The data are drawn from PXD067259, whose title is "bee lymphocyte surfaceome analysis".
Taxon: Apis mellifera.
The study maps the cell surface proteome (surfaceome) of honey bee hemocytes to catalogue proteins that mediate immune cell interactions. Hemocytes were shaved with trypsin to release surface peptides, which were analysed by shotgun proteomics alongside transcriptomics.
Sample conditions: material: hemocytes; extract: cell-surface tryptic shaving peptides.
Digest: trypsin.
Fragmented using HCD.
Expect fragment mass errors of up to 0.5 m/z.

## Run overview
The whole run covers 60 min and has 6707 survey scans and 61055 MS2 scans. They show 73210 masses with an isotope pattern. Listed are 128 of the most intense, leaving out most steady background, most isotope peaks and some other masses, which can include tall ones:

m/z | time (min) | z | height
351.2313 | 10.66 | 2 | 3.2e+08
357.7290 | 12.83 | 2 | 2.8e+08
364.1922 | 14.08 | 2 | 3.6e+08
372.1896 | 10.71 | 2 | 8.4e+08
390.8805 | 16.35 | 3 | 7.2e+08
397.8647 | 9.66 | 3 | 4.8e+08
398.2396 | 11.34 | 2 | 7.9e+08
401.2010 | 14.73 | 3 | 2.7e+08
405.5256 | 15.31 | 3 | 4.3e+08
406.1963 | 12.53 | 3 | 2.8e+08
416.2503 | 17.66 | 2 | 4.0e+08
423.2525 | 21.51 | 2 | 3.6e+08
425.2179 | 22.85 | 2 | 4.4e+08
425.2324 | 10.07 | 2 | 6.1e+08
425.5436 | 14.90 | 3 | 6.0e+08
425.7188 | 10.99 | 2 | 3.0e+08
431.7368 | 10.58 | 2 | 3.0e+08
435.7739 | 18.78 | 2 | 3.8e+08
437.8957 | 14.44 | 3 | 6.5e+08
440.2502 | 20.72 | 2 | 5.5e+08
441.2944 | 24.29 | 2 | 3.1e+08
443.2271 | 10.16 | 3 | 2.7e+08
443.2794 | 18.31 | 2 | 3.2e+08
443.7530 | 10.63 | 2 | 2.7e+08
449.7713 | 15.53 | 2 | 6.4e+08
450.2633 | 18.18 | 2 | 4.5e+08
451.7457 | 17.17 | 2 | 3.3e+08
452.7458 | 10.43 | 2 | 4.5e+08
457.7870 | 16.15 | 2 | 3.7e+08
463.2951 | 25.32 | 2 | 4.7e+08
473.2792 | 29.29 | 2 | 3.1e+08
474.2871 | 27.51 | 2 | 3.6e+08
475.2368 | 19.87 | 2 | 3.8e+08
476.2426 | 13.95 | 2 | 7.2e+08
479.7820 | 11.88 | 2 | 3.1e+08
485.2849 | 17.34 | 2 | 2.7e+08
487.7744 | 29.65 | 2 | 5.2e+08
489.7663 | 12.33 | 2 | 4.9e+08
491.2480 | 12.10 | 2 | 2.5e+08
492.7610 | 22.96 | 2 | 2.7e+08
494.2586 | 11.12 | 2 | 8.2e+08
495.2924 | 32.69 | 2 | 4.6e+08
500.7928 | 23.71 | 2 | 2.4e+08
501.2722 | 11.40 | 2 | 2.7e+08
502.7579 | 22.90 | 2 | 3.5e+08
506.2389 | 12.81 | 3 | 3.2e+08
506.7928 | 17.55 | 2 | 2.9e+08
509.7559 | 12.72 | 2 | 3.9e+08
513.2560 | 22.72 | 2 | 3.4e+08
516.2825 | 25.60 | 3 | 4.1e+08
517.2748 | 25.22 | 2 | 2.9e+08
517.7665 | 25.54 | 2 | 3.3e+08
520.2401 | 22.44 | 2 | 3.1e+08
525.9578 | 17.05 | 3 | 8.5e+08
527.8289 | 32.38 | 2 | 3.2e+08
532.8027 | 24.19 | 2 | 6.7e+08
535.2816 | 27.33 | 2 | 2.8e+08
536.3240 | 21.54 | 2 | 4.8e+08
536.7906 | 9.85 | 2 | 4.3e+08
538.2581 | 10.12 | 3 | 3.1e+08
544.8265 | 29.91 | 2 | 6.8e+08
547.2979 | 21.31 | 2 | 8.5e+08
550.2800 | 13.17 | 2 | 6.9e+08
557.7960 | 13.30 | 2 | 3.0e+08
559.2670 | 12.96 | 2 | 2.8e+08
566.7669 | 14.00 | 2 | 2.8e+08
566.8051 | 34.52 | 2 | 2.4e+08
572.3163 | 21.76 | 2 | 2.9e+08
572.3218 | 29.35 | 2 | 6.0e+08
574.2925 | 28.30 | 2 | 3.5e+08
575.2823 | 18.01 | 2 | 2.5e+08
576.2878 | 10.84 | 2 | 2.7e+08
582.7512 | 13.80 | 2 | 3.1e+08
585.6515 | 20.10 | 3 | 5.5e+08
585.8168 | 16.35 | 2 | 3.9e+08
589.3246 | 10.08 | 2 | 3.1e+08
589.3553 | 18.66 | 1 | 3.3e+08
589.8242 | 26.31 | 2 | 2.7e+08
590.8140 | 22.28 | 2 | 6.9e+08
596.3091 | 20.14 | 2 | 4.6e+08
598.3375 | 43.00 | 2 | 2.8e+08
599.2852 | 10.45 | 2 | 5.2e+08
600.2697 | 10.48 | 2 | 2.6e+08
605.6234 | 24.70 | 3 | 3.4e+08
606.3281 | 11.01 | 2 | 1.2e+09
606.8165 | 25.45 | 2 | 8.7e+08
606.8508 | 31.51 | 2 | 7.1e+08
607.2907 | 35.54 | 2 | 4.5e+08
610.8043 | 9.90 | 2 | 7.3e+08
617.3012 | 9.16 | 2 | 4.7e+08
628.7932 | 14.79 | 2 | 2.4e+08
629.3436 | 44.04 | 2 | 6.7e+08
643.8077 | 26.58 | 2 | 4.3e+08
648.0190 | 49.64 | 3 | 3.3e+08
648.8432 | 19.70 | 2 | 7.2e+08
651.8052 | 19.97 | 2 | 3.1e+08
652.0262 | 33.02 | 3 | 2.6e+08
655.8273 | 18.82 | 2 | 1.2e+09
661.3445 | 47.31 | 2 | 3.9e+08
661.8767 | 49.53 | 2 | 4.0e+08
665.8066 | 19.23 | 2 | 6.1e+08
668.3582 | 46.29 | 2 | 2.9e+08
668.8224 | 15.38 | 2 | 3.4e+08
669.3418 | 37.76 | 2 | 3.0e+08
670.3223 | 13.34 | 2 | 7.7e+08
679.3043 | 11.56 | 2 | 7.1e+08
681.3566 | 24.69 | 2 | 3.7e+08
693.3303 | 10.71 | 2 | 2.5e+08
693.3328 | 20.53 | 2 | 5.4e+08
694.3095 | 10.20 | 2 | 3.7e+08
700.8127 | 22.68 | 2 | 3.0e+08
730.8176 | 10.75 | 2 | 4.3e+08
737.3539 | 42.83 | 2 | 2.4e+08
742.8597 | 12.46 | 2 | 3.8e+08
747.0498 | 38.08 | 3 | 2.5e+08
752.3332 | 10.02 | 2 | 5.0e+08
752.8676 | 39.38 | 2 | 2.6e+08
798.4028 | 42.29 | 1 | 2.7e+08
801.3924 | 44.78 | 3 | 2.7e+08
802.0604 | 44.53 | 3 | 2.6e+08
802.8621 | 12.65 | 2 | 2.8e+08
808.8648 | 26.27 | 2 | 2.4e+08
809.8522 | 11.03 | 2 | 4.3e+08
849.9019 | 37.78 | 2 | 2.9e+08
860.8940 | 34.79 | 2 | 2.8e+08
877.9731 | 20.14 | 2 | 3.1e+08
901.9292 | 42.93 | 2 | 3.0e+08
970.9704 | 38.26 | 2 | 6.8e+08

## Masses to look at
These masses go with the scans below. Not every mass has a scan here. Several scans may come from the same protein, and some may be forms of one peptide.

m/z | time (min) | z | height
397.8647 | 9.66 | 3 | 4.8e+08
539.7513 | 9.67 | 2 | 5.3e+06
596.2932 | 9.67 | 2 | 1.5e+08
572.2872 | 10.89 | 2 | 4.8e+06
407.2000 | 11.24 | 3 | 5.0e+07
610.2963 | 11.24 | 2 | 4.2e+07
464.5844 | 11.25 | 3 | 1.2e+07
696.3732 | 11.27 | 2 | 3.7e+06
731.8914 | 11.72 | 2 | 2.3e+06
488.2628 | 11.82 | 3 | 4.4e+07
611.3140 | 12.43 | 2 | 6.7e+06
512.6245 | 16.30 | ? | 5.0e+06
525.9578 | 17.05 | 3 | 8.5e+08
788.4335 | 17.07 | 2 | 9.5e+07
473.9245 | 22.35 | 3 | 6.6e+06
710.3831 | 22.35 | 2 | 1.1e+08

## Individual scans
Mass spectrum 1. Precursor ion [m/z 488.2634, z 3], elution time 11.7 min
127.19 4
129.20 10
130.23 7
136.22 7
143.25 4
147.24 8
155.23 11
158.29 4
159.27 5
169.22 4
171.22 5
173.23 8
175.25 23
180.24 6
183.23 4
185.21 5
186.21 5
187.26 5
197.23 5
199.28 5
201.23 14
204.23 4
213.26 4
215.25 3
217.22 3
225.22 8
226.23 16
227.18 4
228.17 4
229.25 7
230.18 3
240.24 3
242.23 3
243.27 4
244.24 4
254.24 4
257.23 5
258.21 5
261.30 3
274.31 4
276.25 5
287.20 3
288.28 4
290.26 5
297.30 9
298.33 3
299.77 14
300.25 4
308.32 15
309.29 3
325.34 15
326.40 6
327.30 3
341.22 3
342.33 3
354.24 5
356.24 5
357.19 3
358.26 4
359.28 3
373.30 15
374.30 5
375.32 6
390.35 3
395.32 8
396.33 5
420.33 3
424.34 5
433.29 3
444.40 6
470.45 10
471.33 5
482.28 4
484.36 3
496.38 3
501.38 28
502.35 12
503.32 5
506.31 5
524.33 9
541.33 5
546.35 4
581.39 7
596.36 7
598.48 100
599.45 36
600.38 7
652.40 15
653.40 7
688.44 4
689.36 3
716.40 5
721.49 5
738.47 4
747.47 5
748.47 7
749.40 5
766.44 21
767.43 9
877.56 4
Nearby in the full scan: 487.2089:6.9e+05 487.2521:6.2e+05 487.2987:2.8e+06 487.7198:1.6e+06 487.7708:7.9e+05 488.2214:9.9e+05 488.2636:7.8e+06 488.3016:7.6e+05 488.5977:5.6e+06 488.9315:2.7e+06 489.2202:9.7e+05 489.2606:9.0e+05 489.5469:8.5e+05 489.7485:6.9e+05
Ions assigned:
ion	m/z
y1 +R	175.25
y2 +V	274.31
y3 +V	373.30
y4 +A	444.40
y5 +G	501.38
y6 +P	598.48
y6(2+)	299.77
y9(2+) +QNV	470.45
b2 +AV	171.22
b3 +H	308.32
b4 +S	395.32
b5 +E	524.33
b6 +Q	652.40
b7 +N	766.44
b3-18	290.26
a2	143.25
y3 13C	374.30
y5 13C	502.35
y6 13C	599.45
b6 13C	653.40
b7 13C	767.43
Rank 1: AVHSEQNVPGAVVR - 0.99
From: Hexamerin 110 (Hex110, A0A7M6UMR7)

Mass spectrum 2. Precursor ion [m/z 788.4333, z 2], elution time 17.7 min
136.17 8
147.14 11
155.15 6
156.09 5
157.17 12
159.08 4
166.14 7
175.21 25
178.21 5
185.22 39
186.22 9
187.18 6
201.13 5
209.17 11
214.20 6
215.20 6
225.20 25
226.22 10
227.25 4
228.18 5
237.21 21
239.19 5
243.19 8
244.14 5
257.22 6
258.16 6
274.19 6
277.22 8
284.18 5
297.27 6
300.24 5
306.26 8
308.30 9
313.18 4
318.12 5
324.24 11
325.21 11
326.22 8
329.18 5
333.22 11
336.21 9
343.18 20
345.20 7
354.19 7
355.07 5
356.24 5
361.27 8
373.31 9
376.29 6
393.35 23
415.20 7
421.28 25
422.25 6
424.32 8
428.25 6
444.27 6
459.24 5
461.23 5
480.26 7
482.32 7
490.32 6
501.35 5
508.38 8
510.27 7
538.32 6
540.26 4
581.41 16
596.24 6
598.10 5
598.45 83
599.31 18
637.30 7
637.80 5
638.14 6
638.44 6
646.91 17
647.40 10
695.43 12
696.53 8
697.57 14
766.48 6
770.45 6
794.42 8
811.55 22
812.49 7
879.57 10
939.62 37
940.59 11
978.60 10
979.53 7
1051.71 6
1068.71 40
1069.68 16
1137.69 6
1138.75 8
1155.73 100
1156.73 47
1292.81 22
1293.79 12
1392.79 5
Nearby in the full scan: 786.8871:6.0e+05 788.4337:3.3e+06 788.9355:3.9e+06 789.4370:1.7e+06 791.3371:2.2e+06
Relative to scan 1, the neutral mass is about 113.08 Da heavier. The peaks in common include that scan's y1, y2, y3, y4, y5 and y6. Shifted by that mass: scan 1's b2 to 284.18 (b3 here), b3 to 421.28 (b4 here), b4 to 508.38 (b5 here), b5 to 637.30 (b6 here), b7 to 879.57 (b8 here).
Ions assigned:
ion	m/z
y1 +R	175.21
y2 +V	274.19
y3 +V	373.31
y4 +A	444.27
y5 +G	501.35
y6 +P	598.45
y7 +V	697.57
y8 +N	811.55
y9 +Q	939.62
y10 +E	1068.71
y11 +S	1155.73
y12 +H	1292.81
y12(2+)	646.91
b2 +IA	185.22
b3 +V	284.18
b4 +H	421.28
b5 +S	508.38
b6 +E	637.30
b8 +QN	879.57
b9 +V	978.60
y2-17	257.22
y3-17	356.24
y6-17	581.41
y10-17	1051.71
y11-18	1137.69
y11-17	1138.75
b5-18	490.32
a4	393.35
y1-18 or a2	157.17
b4 13C	422.25
y6 13C	599.31
y8 13C	812.49
y9 13C	940.59
b9 13C	979.53
y10 13C	1069.68
y11 13C	1156.73
y12 13C	1293.79
Rank 1: IAVHSEQNVPGAVVR - 0.99
From: Hexamerin 110 (Hex110, A0A7M6UMR7)

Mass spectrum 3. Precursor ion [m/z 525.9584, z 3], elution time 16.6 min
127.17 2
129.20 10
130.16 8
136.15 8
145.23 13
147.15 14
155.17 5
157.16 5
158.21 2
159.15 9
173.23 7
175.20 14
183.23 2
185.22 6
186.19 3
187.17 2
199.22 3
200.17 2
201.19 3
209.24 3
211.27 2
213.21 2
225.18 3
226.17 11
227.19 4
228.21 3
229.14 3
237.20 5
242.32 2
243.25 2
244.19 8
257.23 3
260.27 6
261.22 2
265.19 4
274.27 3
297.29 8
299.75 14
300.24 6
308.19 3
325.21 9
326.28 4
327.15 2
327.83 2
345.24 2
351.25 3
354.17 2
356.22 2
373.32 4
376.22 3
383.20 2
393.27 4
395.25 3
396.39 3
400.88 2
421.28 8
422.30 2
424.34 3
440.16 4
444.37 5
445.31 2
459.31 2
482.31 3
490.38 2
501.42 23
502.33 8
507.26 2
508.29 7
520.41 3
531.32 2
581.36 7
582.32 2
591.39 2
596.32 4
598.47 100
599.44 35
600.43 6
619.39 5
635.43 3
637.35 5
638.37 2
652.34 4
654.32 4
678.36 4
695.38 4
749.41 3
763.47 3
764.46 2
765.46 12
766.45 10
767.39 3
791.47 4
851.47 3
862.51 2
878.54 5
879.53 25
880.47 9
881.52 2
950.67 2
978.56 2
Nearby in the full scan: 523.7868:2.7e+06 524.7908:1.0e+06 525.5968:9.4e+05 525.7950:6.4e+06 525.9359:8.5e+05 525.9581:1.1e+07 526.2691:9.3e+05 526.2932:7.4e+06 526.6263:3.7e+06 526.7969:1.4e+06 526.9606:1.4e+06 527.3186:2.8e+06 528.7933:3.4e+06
Same neutral mass as scan 2, at another charge. Shared peaks include scan 2's b8, b9, y1, y2, y3, y4, y5 and y6.
Ions assigned:
ion	m/z
y1 +R	175.20
y2 +V	274.27
y3 +V	373.32
y4 +A	444.37
y5 +G	501.42
y6 +P	598.47
y6(2+)	299.75
b2 +IA	185.22
b4 +VH	421.28
b5 +S	508.29
b6 +E	637.35
b7 +Q	765.46
b8 +N	879.53
b9 +V	978.56
b6-18	619.39
b4 13C	422.30
y5 13C	502.33
y6 13C	599.44
b6 13C	638.37
b8 13C	880.47
Rank 1: IAVHSEQNVPGAVVR - 0.99
From: Hexamerin 110 (Hex110, A0A7M6UMR7)

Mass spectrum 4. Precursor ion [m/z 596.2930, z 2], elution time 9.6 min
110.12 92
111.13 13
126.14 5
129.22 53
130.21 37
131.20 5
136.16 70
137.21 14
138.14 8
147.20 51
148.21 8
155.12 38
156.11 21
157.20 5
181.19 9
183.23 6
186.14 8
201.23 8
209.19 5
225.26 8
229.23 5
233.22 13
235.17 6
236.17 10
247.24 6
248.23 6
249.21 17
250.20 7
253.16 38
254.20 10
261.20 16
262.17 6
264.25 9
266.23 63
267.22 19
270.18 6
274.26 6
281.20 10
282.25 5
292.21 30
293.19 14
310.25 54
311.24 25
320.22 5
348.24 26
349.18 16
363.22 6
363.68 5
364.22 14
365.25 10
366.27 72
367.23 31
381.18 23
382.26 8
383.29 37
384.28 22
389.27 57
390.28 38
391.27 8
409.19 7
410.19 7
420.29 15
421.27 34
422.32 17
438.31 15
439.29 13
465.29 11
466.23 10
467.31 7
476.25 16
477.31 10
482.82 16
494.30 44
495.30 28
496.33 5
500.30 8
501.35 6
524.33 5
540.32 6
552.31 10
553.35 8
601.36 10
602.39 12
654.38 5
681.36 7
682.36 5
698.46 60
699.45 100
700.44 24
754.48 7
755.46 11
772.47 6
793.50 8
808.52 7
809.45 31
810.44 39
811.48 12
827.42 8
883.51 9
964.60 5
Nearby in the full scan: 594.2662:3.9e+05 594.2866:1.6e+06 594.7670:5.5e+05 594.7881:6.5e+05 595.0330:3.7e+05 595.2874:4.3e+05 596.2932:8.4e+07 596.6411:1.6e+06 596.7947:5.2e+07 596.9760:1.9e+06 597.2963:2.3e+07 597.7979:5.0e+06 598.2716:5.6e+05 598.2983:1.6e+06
Ions assigned:
ion	m/z
y1 +K	147.20
y2 +Y	310.25
y3 +Q	438.31
y4 +Y	601.36
y5 +P	698.46
b2 +LD	229.23
b3 +H	366.27
b4 +Q	494.30
b6 +PY	754.48
y1-18	129.22
y2-18	292.21
y3-18	420.29
y5-17	681.36
y6-18	808.52
b3-18	348.24
b4-18	476.25
a2	201.23
imm H	110.12
imm Y	136.16
Rank 1: LDHQPYQYK - 0.99
From: Hexamerin 110 (Hex110, A0A7M6UMR7)

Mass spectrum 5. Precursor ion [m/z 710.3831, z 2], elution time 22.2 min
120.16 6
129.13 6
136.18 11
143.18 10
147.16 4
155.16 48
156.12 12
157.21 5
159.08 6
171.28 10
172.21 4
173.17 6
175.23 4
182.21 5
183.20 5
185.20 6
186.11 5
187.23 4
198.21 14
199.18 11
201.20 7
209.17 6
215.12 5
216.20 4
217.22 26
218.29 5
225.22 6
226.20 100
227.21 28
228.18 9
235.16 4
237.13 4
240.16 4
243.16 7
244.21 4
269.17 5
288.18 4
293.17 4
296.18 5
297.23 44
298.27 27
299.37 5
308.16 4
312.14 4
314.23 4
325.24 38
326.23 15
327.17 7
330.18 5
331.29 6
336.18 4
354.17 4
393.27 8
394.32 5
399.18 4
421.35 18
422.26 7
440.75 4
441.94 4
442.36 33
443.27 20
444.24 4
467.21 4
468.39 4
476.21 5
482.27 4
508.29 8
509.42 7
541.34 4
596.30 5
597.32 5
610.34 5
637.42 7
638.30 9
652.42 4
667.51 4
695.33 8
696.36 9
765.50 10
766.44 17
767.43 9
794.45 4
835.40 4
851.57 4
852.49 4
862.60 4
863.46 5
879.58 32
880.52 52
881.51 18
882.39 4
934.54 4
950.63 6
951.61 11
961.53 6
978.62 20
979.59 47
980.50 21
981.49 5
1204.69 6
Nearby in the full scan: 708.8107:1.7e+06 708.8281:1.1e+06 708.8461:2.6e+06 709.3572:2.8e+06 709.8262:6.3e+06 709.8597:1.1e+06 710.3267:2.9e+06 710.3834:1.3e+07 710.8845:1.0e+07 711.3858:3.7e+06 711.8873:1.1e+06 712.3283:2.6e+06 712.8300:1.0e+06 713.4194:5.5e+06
Relative to scan 2, the neutral mass is about 156.10 Da lighter. Recurring here: that scan's b2, b4, b5, b6, b8 and b9. Shifted by that mass: that scan's y3 to 217.22 (y2 here), y4 to 288.18 (y3 here), y6 to 442.36 (y5 here), y7 to 541.34 (y6 here).
Ions assigned:
ion	m/z
y2 +VV	217.22
y3 +A	288.18
y5 +PG	442.36
y6 +V	541.34
b2 +IA	185.20
b4 +VH	421.35
b5 +S	508.29
b6 +E	637.42
b7 +Q	765.50
b8 +N	879.58
b9 +V	978.62
y8-17	766.44
b9-17	961.53
a4	393.27
a8	851.57
a9	950.63
b4 13C	422.26
y8-17 13C	767.43
Rank 1: IAVHSEQNVPGAVV - 0.90
From: Hexamerin 110 (Hex110, A0A7M6UMR7)

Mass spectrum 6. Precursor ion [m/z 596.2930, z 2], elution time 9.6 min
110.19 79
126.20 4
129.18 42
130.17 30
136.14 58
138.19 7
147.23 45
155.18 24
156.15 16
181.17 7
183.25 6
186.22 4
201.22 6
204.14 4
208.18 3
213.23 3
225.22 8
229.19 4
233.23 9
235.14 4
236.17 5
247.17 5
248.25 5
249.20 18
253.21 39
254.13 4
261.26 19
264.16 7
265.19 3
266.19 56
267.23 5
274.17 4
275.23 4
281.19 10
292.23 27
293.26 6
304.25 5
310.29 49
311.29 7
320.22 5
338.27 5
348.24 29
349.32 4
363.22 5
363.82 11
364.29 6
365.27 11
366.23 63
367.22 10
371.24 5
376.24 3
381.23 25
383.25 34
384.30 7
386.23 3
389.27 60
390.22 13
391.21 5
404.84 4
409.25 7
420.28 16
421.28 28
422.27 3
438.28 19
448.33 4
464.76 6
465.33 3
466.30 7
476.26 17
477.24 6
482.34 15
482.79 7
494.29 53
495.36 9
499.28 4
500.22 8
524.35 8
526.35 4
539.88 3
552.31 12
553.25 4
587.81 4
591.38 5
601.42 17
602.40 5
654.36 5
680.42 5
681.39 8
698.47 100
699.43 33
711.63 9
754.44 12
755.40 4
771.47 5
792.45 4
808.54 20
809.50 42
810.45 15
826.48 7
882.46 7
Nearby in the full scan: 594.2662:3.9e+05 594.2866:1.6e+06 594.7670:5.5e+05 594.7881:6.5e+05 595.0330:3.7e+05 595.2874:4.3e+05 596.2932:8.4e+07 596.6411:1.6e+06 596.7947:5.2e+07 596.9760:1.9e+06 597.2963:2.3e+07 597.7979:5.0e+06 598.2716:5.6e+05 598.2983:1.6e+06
The same precursor as scan 4 and at about the same time. Recurring here: that scan's b3, b4, b6, y1, y2, y3, y4 and y5.
Ions assigned:
ion	m/z
y1 +K	147.23
y2 +Y	310.29
y3 +Q	438.28
y4 +Y	601.42
y5 +P	698.47
y6 +Q	826.48
y7(2+) +H	482.34
b2 +LD	229.19
b3 +H	366.23
b4 +Q	494.29
b5 +P	591.38
b6 +Y	754.44
b7 +Q	882.46
y1-18	129.18
y2-18	292.23
y3-18	420.28
y3-17	421.28
y5-17	681.39
y6-18	808.54
y6-17	809.50
b3-18	348.24
b4-18	476.26
a2	201.22
a3	338.27
imm H	110.19
imm Y	136.14
b3 13C	367.22
y3-17 13C	422.27
b4 13C	495.36
y4 13C	602.40
y5 13C	699.43
b6 13C	755.40
y6-17 13C	810.45
Rank 1: LDHQPYQYK - 0.99
From: Hexamerin 110 (Hex110, A0A7M6UMR7)

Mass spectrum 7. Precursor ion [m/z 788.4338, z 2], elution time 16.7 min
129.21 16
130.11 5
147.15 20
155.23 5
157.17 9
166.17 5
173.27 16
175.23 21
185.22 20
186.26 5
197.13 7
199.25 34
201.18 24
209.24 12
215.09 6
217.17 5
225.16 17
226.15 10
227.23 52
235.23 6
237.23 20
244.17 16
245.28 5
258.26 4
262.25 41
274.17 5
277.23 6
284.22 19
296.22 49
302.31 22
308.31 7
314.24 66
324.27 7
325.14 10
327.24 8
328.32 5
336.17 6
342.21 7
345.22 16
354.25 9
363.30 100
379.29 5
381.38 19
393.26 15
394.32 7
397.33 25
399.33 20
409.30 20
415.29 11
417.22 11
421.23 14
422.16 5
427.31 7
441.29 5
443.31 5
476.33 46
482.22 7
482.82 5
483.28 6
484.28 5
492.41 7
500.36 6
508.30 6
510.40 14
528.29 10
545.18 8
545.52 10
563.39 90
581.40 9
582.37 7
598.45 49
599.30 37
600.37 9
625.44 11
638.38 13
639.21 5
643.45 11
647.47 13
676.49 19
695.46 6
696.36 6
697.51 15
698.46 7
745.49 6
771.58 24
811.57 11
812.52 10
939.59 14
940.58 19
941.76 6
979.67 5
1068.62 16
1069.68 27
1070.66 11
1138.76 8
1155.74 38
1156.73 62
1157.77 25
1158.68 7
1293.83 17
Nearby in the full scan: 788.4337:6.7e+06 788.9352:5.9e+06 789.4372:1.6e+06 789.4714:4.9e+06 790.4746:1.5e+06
The same neutral mass as scan 3, in a different charge state and at about the same time. Shared peaks include scan 3's b2, b4, b5, y1, y2 and y6.
Ions assigned:
ion	m/z
y1 +R	175.23
y2 +V	274.17
y6	598.45
y7 +V	697.51
y8 +N	811.57
y9 +Q	939.59
y10 +E	1068.62
y11 +S	1155.74
b2 +IA	185.22
b3 +V	284.22
b4 +H	421.23
b5 +S	508.30
y4-17	427.31
y6-17	581.40
y11-17	1138.76
a4	393.26
a2 or y1-18	157.17
b4 13C	422.16
y7 13C	698.46
Rank 1: IAVHSEQNVPGAVVR - 0.90
From: Hexamerin 110 (Hex110, A0A7M6UMR7)

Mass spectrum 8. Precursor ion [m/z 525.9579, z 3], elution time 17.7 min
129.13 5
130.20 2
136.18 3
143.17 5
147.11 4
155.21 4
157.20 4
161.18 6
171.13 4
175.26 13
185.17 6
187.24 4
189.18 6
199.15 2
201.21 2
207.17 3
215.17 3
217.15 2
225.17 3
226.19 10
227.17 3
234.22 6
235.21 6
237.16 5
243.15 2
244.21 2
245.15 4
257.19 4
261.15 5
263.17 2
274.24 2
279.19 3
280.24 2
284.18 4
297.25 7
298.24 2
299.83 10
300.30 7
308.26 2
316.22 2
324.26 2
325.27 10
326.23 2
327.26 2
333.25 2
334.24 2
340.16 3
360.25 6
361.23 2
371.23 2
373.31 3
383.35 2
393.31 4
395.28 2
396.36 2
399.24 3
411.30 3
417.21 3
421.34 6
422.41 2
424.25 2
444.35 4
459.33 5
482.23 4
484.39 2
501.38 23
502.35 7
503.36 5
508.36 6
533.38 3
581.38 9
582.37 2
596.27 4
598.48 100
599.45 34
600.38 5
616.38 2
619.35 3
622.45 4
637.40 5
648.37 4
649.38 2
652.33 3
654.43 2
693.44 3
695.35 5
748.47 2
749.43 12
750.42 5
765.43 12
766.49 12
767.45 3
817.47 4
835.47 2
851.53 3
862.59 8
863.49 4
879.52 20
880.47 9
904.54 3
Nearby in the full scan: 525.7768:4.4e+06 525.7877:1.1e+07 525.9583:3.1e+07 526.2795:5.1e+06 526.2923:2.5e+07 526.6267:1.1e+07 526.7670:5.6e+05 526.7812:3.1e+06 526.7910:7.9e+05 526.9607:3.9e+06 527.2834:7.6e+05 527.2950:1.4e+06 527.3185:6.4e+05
Same neutral mass as scan 2, in a different charge state and at about the same time. The peaks in common include that scan's b6, b8, y1, y2, y3, y4, y5 and y6.
Ions assigned:
ion	m/z
y1 +R	175.26
y2 +V	274.24
y3 +V	373.31
y4 +A	444.35
y5 +G	501.38
y6 +P	598.48
y6(2+)	299.83
b2 +IA	185.17
b3 +V	284.18
b4 +H	421.34
b5 +S	508.36
b6 +E	637.40
b7 +Q	765.43
b8 +N	879.52
y6-17	581.38
b6-18	619.35
b4 13C	422.41
y5 13C	502.35
y6-17 13C	582.37
y6 13C	599.45
b8 13C	880.47
Rank 1: IAVHSEQNVPGAVVR - 0.99
From: Hexamerin 110 (Hex110, A0A7M6UMR7)

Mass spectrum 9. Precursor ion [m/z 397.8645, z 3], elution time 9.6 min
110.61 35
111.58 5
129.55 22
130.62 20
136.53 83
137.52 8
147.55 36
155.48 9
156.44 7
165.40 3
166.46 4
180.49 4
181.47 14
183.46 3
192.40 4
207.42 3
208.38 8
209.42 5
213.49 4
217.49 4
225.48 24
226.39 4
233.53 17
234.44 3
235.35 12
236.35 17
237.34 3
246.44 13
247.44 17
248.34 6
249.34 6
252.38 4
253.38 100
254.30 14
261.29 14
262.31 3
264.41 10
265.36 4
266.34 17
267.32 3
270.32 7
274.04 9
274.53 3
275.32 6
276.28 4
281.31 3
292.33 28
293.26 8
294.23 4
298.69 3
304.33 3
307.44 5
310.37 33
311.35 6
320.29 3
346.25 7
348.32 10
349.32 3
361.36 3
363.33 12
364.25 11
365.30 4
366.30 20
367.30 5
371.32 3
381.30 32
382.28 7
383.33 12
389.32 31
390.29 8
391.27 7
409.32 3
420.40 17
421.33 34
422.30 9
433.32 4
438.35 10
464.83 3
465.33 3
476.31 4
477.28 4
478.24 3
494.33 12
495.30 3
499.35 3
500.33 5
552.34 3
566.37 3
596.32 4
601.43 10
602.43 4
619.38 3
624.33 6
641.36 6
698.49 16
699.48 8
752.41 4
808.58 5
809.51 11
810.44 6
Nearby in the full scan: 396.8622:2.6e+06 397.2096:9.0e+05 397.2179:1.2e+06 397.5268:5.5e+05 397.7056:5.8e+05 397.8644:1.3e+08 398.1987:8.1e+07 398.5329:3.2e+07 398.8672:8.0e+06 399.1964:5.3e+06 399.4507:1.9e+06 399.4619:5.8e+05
The same neutral mass as scan 4, at another charge and at about the same time. The peaks in common include scan 4's b3, b4, y2, y3, y4 and y5.
Ions assigned:
ion	m/z
y2 +YK	310.37
y3 +Q	438.35
y4 +Y	601.43
y5 +P	698.49
b3 +LDH	366.30
b4 +Q	494.33
y2-18	292.33
y3-17	421.33
y6-17	809.51
b3-18	348.32
b3 13C	367.30
y3-17 13C	422.30
b4 13C	495.30
y4 13C	602.43
y5 13C	699.48
y6-17 13C	810.44
Rank 1: LDHQPYQYK - 0.99
From: Hexamerin 110 (Hex110, A0A7M6UMR7)

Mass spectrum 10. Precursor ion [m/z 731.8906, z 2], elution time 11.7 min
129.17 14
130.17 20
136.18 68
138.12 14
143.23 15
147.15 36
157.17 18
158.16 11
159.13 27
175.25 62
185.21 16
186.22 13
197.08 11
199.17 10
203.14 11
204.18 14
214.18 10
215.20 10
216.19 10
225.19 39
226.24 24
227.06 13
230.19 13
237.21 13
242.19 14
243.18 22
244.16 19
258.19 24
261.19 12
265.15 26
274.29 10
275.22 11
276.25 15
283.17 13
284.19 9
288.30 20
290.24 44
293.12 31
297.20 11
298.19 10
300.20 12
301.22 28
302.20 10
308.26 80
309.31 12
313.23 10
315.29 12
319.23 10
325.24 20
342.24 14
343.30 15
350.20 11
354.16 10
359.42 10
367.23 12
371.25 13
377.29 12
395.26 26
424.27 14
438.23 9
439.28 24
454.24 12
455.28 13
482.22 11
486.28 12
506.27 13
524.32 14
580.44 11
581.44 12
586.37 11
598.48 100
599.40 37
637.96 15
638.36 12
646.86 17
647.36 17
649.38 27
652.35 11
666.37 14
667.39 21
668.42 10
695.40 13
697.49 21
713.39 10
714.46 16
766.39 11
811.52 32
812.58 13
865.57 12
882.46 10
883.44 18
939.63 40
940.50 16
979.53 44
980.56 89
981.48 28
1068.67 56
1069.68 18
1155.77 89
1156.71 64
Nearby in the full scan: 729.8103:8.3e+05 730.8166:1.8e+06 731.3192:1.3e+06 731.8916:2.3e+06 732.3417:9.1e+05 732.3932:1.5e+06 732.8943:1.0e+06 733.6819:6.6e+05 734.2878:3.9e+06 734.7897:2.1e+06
The same neutral mass as scan 1, in a different charge state and at about the same time. Shared peaks include scan 1's b3, b4, b5, b6, b7, y1, y2 and y6.
Ions assigned:
ion	m/z
y1 +R	175.25
y2 +V	274.29
y6	598.48
y7 +V	697.49
y8 +N	811.52
y9 +Q	939.63
y10 +E	1068.67
y11 +S	1155.77
b3 +AVH	308.26
b4 +S	395.26
b5 +E	524.32
b6 +Q	652.35
b7 +N	766.39
b8 +V	865.57
y1-18	157.17
y6-18	580.44
y6-17	581.44
b3-18	290.24
b4-18	377.29
b5-18	506.27
a2	143.23
y6 13C	599.40
y8 13C	812.58
y9 13C	940.50
y10 13C	1069.68
y11 13C	1156.71
Rank 1: AVHSEQNVPGAVVR - 0.99
From: Hexamerin 110 (Hex110, A0A7M6UMR7)

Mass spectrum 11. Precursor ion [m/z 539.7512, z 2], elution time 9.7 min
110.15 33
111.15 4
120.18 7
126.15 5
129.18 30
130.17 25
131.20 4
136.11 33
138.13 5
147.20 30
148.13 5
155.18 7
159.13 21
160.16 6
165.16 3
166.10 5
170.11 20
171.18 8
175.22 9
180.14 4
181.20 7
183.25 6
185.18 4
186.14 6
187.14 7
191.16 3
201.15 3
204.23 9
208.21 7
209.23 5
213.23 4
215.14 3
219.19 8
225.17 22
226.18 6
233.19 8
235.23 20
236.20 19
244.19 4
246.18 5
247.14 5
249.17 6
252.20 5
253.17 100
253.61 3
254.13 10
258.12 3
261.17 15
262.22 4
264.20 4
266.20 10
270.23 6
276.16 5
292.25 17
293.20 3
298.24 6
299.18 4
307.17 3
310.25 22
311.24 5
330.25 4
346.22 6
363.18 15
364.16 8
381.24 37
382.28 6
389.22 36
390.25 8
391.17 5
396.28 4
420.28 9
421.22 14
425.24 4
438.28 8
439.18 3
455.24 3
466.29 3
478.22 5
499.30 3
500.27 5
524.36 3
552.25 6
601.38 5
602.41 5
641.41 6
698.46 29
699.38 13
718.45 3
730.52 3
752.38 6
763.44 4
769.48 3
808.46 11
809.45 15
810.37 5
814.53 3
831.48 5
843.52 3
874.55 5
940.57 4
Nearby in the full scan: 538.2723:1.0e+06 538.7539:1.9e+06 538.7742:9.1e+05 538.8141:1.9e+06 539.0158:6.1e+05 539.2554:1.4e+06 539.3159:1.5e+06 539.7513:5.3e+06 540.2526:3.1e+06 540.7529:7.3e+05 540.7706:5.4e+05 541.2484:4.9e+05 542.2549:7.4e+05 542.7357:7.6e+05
Relative to scan 4, the neutral mass is about 113.08 Da lighter. The two peak together, so the shorter may have broken off the longer in the ion source. Shared peaks include scan 4's y1, y2, y3, y4 and y5. Shifted by that mass: scan 4's b3 to 253.17 (b2 here), b4 to 381.24 (b3 here), b6 to 641.41 (b5 here).
Ions assigned:
ion	m/z
y1 +K	147.20
y2 +Y	310.25
y3 +Q	438.28
y4 +Y	601.38
y5 +P	698.46
b2 +DH	253.17
b3 +Q	381.24
b4 +P	478.22
b5 +Y	641.41
b6 +Q	769.48
y1-18	129.18
y2-18	292.25
y3-18	420.28
y3-17	421.22
y6-18	808.46
y6-17	809.45
b2-18	235.23
b3-18	363.18
b6-17	752.38
a2	225.17
imm H	110.15
imm Y	136.11
b3 13C	382.28
y3 13C	439.18
y5 13C	699.38
y6-17 13C	810.37
Rank 1: DHQPYQYK - 0.99
From: Hexamerin 110 (Hex110, A0A7M6UMR7)

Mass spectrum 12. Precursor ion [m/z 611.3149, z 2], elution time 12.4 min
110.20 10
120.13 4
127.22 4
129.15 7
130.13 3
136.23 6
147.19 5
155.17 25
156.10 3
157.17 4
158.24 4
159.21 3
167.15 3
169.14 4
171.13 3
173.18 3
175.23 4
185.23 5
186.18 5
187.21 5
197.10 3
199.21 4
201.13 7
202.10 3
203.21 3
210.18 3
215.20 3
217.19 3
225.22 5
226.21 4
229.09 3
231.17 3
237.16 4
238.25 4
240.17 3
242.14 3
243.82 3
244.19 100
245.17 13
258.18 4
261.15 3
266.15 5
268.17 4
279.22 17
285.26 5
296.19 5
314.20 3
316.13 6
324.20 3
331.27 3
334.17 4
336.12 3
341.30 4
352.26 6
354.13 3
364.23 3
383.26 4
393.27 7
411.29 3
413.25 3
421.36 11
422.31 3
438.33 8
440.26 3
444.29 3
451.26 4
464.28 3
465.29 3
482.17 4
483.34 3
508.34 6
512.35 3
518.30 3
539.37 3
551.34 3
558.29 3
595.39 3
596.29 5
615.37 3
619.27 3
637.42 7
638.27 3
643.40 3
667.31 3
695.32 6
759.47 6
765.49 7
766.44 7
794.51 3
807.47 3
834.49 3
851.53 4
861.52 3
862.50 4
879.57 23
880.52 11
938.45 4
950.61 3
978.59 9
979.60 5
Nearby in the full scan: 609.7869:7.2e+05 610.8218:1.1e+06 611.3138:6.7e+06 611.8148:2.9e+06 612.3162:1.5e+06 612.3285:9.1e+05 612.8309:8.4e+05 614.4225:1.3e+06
Compared with scan 5, this peptide measures about 198.14 Da lighter. Recurring here: that scan's b2, b4, b5, b6, b7, b8 and b9. Shifted by that mass: that scan's y5 to 244.19 (y3 here).
Ions assigned:
ion	m/z
y2 +GA	147.19
y3 +P	244.19
y9	938.45
b2 +IA	185.23
b4 +VH	421.36
b5 +S	508.34
b6 +E	637.42
b7 +Q	765.49
b8 +N	879.57
b9 +V	978.59
y2-18	129.15
b2-18	167.15
b8-18	861.52
b8-17	862.50
a2	157.17
imm H	110.20
b4 13C	422.31
b6 13C	638.27
b8 13C	880.52
b9 13C	979.60
Rank 1: IAVHSEQNVPGA - 0.99
From: Hexamerin 110 (Hex110, A0A7M6UMR7)

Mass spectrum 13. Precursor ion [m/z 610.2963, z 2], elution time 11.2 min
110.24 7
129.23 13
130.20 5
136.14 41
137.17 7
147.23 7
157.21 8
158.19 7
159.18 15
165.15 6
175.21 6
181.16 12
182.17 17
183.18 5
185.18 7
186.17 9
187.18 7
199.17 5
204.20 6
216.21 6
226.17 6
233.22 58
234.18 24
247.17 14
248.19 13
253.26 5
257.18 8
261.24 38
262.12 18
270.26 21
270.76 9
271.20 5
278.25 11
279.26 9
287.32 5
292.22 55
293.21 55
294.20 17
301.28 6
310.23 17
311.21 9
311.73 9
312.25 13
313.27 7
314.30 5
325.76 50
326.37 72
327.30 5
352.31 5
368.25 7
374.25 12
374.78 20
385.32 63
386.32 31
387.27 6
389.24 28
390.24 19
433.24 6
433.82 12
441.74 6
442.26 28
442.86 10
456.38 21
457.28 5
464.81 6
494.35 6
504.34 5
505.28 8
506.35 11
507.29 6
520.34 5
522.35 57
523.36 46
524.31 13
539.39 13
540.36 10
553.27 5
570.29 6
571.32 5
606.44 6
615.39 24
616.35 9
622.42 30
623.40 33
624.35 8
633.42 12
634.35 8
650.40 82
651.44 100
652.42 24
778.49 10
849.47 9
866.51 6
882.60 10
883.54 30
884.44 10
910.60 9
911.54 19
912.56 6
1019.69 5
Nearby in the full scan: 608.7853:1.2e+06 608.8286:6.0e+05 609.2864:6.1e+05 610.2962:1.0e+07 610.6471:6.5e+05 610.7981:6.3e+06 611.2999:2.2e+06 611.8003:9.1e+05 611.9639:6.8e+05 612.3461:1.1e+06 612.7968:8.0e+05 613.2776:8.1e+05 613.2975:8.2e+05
Ions assigned:
ion	m/z
y1 +Y	182.17
y2 +Q	310.23
y4 +PY	570.29
b2 +RL	270.26
b3 +D	385.32
b4 +H	522.35
b5 +Q	650.40
b5(2+)	325.76
b7 +PY	910.60
y2-18	292.22
y4-17	553.27
b2-17	253.26
b3-17	368.25
b4-18	504.34
b4-17	505.28
b5-17	633.42
a1	129.23
a4	494.35
imm H	110.24
imm Y	136.14
Rank 1: RLDHQPYQY - 0.99
From: Hexamerin 110 (Hex110, A0A7M6UMR7)

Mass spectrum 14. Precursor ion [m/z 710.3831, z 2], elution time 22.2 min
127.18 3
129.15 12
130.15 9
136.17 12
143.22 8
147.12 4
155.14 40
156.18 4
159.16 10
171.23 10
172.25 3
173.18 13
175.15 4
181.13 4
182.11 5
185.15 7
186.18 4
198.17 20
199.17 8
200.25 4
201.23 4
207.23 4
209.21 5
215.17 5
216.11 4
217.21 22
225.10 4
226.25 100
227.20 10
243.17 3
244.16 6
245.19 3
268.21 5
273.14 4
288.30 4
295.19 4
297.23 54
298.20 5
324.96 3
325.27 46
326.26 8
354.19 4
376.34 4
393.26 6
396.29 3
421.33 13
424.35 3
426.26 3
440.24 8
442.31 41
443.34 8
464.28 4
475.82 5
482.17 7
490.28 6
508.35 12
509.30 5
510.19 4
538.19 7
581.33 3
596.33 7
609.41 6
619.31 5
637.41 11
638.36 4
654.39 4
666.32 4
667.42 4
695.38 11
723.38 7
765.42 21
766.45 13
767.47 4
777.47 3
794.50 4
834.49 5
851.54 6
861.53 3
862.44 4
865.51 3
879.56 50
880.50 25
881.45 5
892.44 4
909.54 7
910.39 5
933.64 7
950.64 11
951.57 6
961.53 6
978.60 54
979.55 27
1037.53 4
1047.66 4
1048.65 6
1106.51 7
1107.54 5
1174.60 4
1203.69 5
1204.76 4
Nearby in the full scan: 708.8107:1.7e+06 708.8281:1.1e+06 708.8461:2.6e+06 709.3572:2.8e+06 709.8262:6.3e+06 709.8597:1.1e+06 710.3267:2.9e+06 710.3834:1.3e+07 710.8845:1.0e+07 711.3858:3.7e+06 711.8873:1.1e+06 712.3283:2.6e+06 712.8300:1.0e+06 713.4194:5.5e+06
Same precursor as scan 5 and at about the same time. Shared peaks include scan 5's b5, b6, b7, b8, b9, y2, y3 and y5.
Ions assigned:
ion	m/z
y2 +VV	217.21
y3 +A	288.30
y5 +PG	442.31
b2 +IA	185.15
b4 +VH	421.33
b5 +S	508.35
b6 +E	637.41
b7 +Q	765.42
b8 +N	879.56
b8(2+)	440.24
b9 +V	978.60
b12 +PGA	1203.69
y5-18	424.35
b6-18	619.31
b8-18	861.53
b8-17	862.44
b9-17	961.53
a4	393.26
a8	851.54
a10	1047.66
y5 13C	443.34
b5 13C	509.30
b8 13C	880.50
b9 13C	979.55
b12 13C	1204.76
Rank 1: IAVHSEQNVPGAVV - 0.99
From: Hexamerin 110 (Hex110, A0A7M6UMR7)

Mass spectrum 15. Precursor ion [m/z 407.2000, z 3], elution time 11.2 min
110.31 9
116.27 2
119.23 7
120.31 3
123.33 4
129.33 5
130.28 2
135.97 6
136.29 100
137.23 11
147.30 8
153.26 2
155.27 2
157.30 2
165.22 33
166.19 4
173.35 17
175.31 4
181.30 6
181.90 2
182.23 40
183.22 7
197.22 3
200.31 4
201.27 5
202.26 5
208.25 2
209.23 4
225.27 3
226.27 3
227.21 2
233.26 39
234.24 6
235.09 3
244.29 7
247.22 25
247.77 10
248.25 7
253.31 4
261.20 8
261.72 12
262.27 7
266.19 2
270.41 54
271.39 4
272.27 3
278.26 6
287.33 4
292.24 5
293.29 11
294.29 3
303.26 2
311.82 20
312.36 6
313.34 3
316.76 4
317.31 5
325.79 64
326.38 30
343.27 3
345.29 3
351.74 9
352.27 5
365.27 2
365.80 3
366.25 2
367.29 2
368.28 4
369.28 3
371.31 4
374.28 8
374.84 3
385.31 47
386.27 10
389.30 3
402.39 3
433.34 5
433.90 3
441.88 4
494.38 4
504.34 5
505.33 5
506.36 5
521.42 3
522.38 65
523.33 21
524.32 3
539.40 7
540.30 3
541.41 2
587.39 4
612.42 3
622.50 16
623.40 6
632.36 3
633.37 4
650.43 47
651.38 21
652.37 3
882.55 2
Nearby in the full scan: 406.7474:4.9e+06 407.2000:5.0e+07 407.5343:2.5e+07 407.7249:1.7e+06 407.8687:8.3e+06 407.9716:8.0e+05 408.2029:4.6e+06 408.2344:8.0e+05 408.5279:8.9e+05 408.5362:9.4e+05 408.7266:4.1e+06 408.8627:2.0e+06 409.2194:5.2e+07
Same neutral mass as scan 13, in a different charge state and at about the same time. Shared peaks include that scan's b2, b3, b4, b5, b5(2+) and y1.
Ions assigned:
ion	m/z
y1 +Y	182.23
b2 +RL	270.41
b3 +D	385.31
b4 +H	522.38
b4(2+)	261.72
b5 +Q	650.43
b5(2+)	325.79
y2-17	293.29
b3-17	368.28
imm H	110.31
imm Y	136.29
b3 13C	386.27
b4 13C	523.33
b5 13C	651.38
Rank 1: RLDHQPYQY - 0.99
From: Hexamerin 110 (Hex110, A0A7M6UMR7)

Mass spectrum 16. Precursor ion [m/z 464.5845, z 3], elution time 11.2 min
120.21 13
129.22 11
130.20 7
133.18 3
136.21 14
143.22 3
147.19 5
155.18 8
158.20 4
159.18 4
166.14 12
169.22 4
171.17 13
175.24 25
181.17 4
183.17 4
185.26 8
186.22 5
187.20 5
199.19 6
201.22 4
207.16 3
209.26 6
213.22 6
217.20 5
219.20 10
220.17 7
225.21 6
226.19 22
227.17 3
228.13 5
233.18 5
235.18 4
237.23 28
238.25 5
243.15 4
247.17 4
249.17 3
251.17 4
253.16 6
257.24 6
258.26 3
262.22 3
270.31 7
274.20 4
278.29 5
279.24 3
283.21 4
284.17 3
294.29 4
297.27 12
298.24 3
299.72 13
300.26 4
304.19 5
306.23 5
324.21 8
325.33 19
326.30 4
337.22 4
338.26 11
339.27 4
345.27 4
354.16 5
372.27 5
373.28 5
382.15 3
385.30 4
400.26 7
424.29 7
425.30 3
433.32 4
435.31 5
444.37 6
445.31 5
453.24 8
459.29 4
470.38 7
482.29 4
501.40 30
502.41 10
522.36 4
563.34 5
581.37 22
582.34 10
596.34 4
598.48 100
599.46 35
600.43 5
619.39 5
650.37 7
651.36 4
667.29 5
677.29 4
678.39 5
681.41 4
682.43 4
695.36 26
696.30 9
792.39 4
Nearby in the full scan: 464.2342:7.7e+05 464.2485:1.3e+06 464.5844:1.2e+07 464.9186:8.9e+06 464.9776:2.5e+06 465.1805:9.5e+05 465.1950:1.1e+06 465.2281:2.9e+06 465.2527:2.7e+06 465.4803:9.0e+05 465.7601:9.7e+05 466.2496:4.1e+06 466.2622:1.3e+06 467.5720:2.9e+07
Against scan 10, this peptide measures about 71.03 Da lighter. Recurring here: that scan's y1, y2 and y6. Shifted by that mass: that scan's b3 to 237.23 (b2 here), b4 to 324.21 (b3 here), b5 to 453.24 (b4 here), b6 to 581.37 (b5 here), b7 to 695.36 (b6 here).
Ions assigned:
ion	m/z
y1 +R	175.24
y2 +V	274.20
y3 +V	373.28
y4 +A	444.37
y5 +G	501.40
y6 +P	598.48
y6(2+)	299.72
b2 +VH	237.23
b3 +S	324.21
b4 +E	453.24
b5 +Q	581.37
b6 +N	695.36
b2-18	219.20
a2	209.26
y5 13C	502.41
b5 13C	582.34
y6 13C	599.46
b6 13C	696.30
Rank 1: VHSEQNVPGAVVR - 0.99
From: Hexamerin 110 (Hex110, A0A7M6UMR7)

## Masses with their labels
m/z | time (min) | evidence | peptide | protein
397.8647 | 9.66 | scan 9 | LDHQPYQYK | Hex110
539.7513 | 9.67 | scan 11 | DHQPYQYK | Hex110
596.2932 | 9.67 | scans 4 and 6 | LDHQPYQYK | Hex110
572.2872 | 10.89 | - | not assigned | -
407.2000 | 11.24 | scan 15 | RLDHQPYQY | Hex110
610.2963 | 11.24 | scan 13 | RLDHQPYQY | Hex110
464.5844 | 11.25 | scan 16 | VHSEQNVPGAVVR | Hex110
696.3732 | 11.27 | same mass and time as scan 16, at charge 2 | VHSEQNVPGAVVR | Hex110
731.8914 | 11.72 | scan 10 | AVHSEQNVPGAVVR | Hex110
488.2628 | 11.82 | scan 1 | AVHSEQNVPGAVVR | Hex110
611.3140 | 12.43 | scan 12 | IAVHSEQNVPGA | Hex110
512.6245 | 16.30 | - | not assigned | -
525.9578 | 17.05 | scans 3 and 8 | IAVHSEQNVPGAVVR | Hex110
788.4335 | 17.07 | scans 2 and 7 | IAVHSEQNVPGAVVR | Hex110
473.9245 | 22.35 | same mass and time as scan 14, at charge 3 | IAVHSEQNVPGAVV | Hex110
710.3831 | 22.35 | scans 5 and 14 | IAVHSEQNVPGAVV | Hex110

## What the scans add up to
- Scans 1, 2, 3, 4, 5, 6, 7, 8, 9, 10, 11, 12, 13, 14, 15 and 16: 8 peptides of Hexamerin 110 (Hex110, A0A7M6UMR7). These scans cover residues 512-536 of its 1010 residues.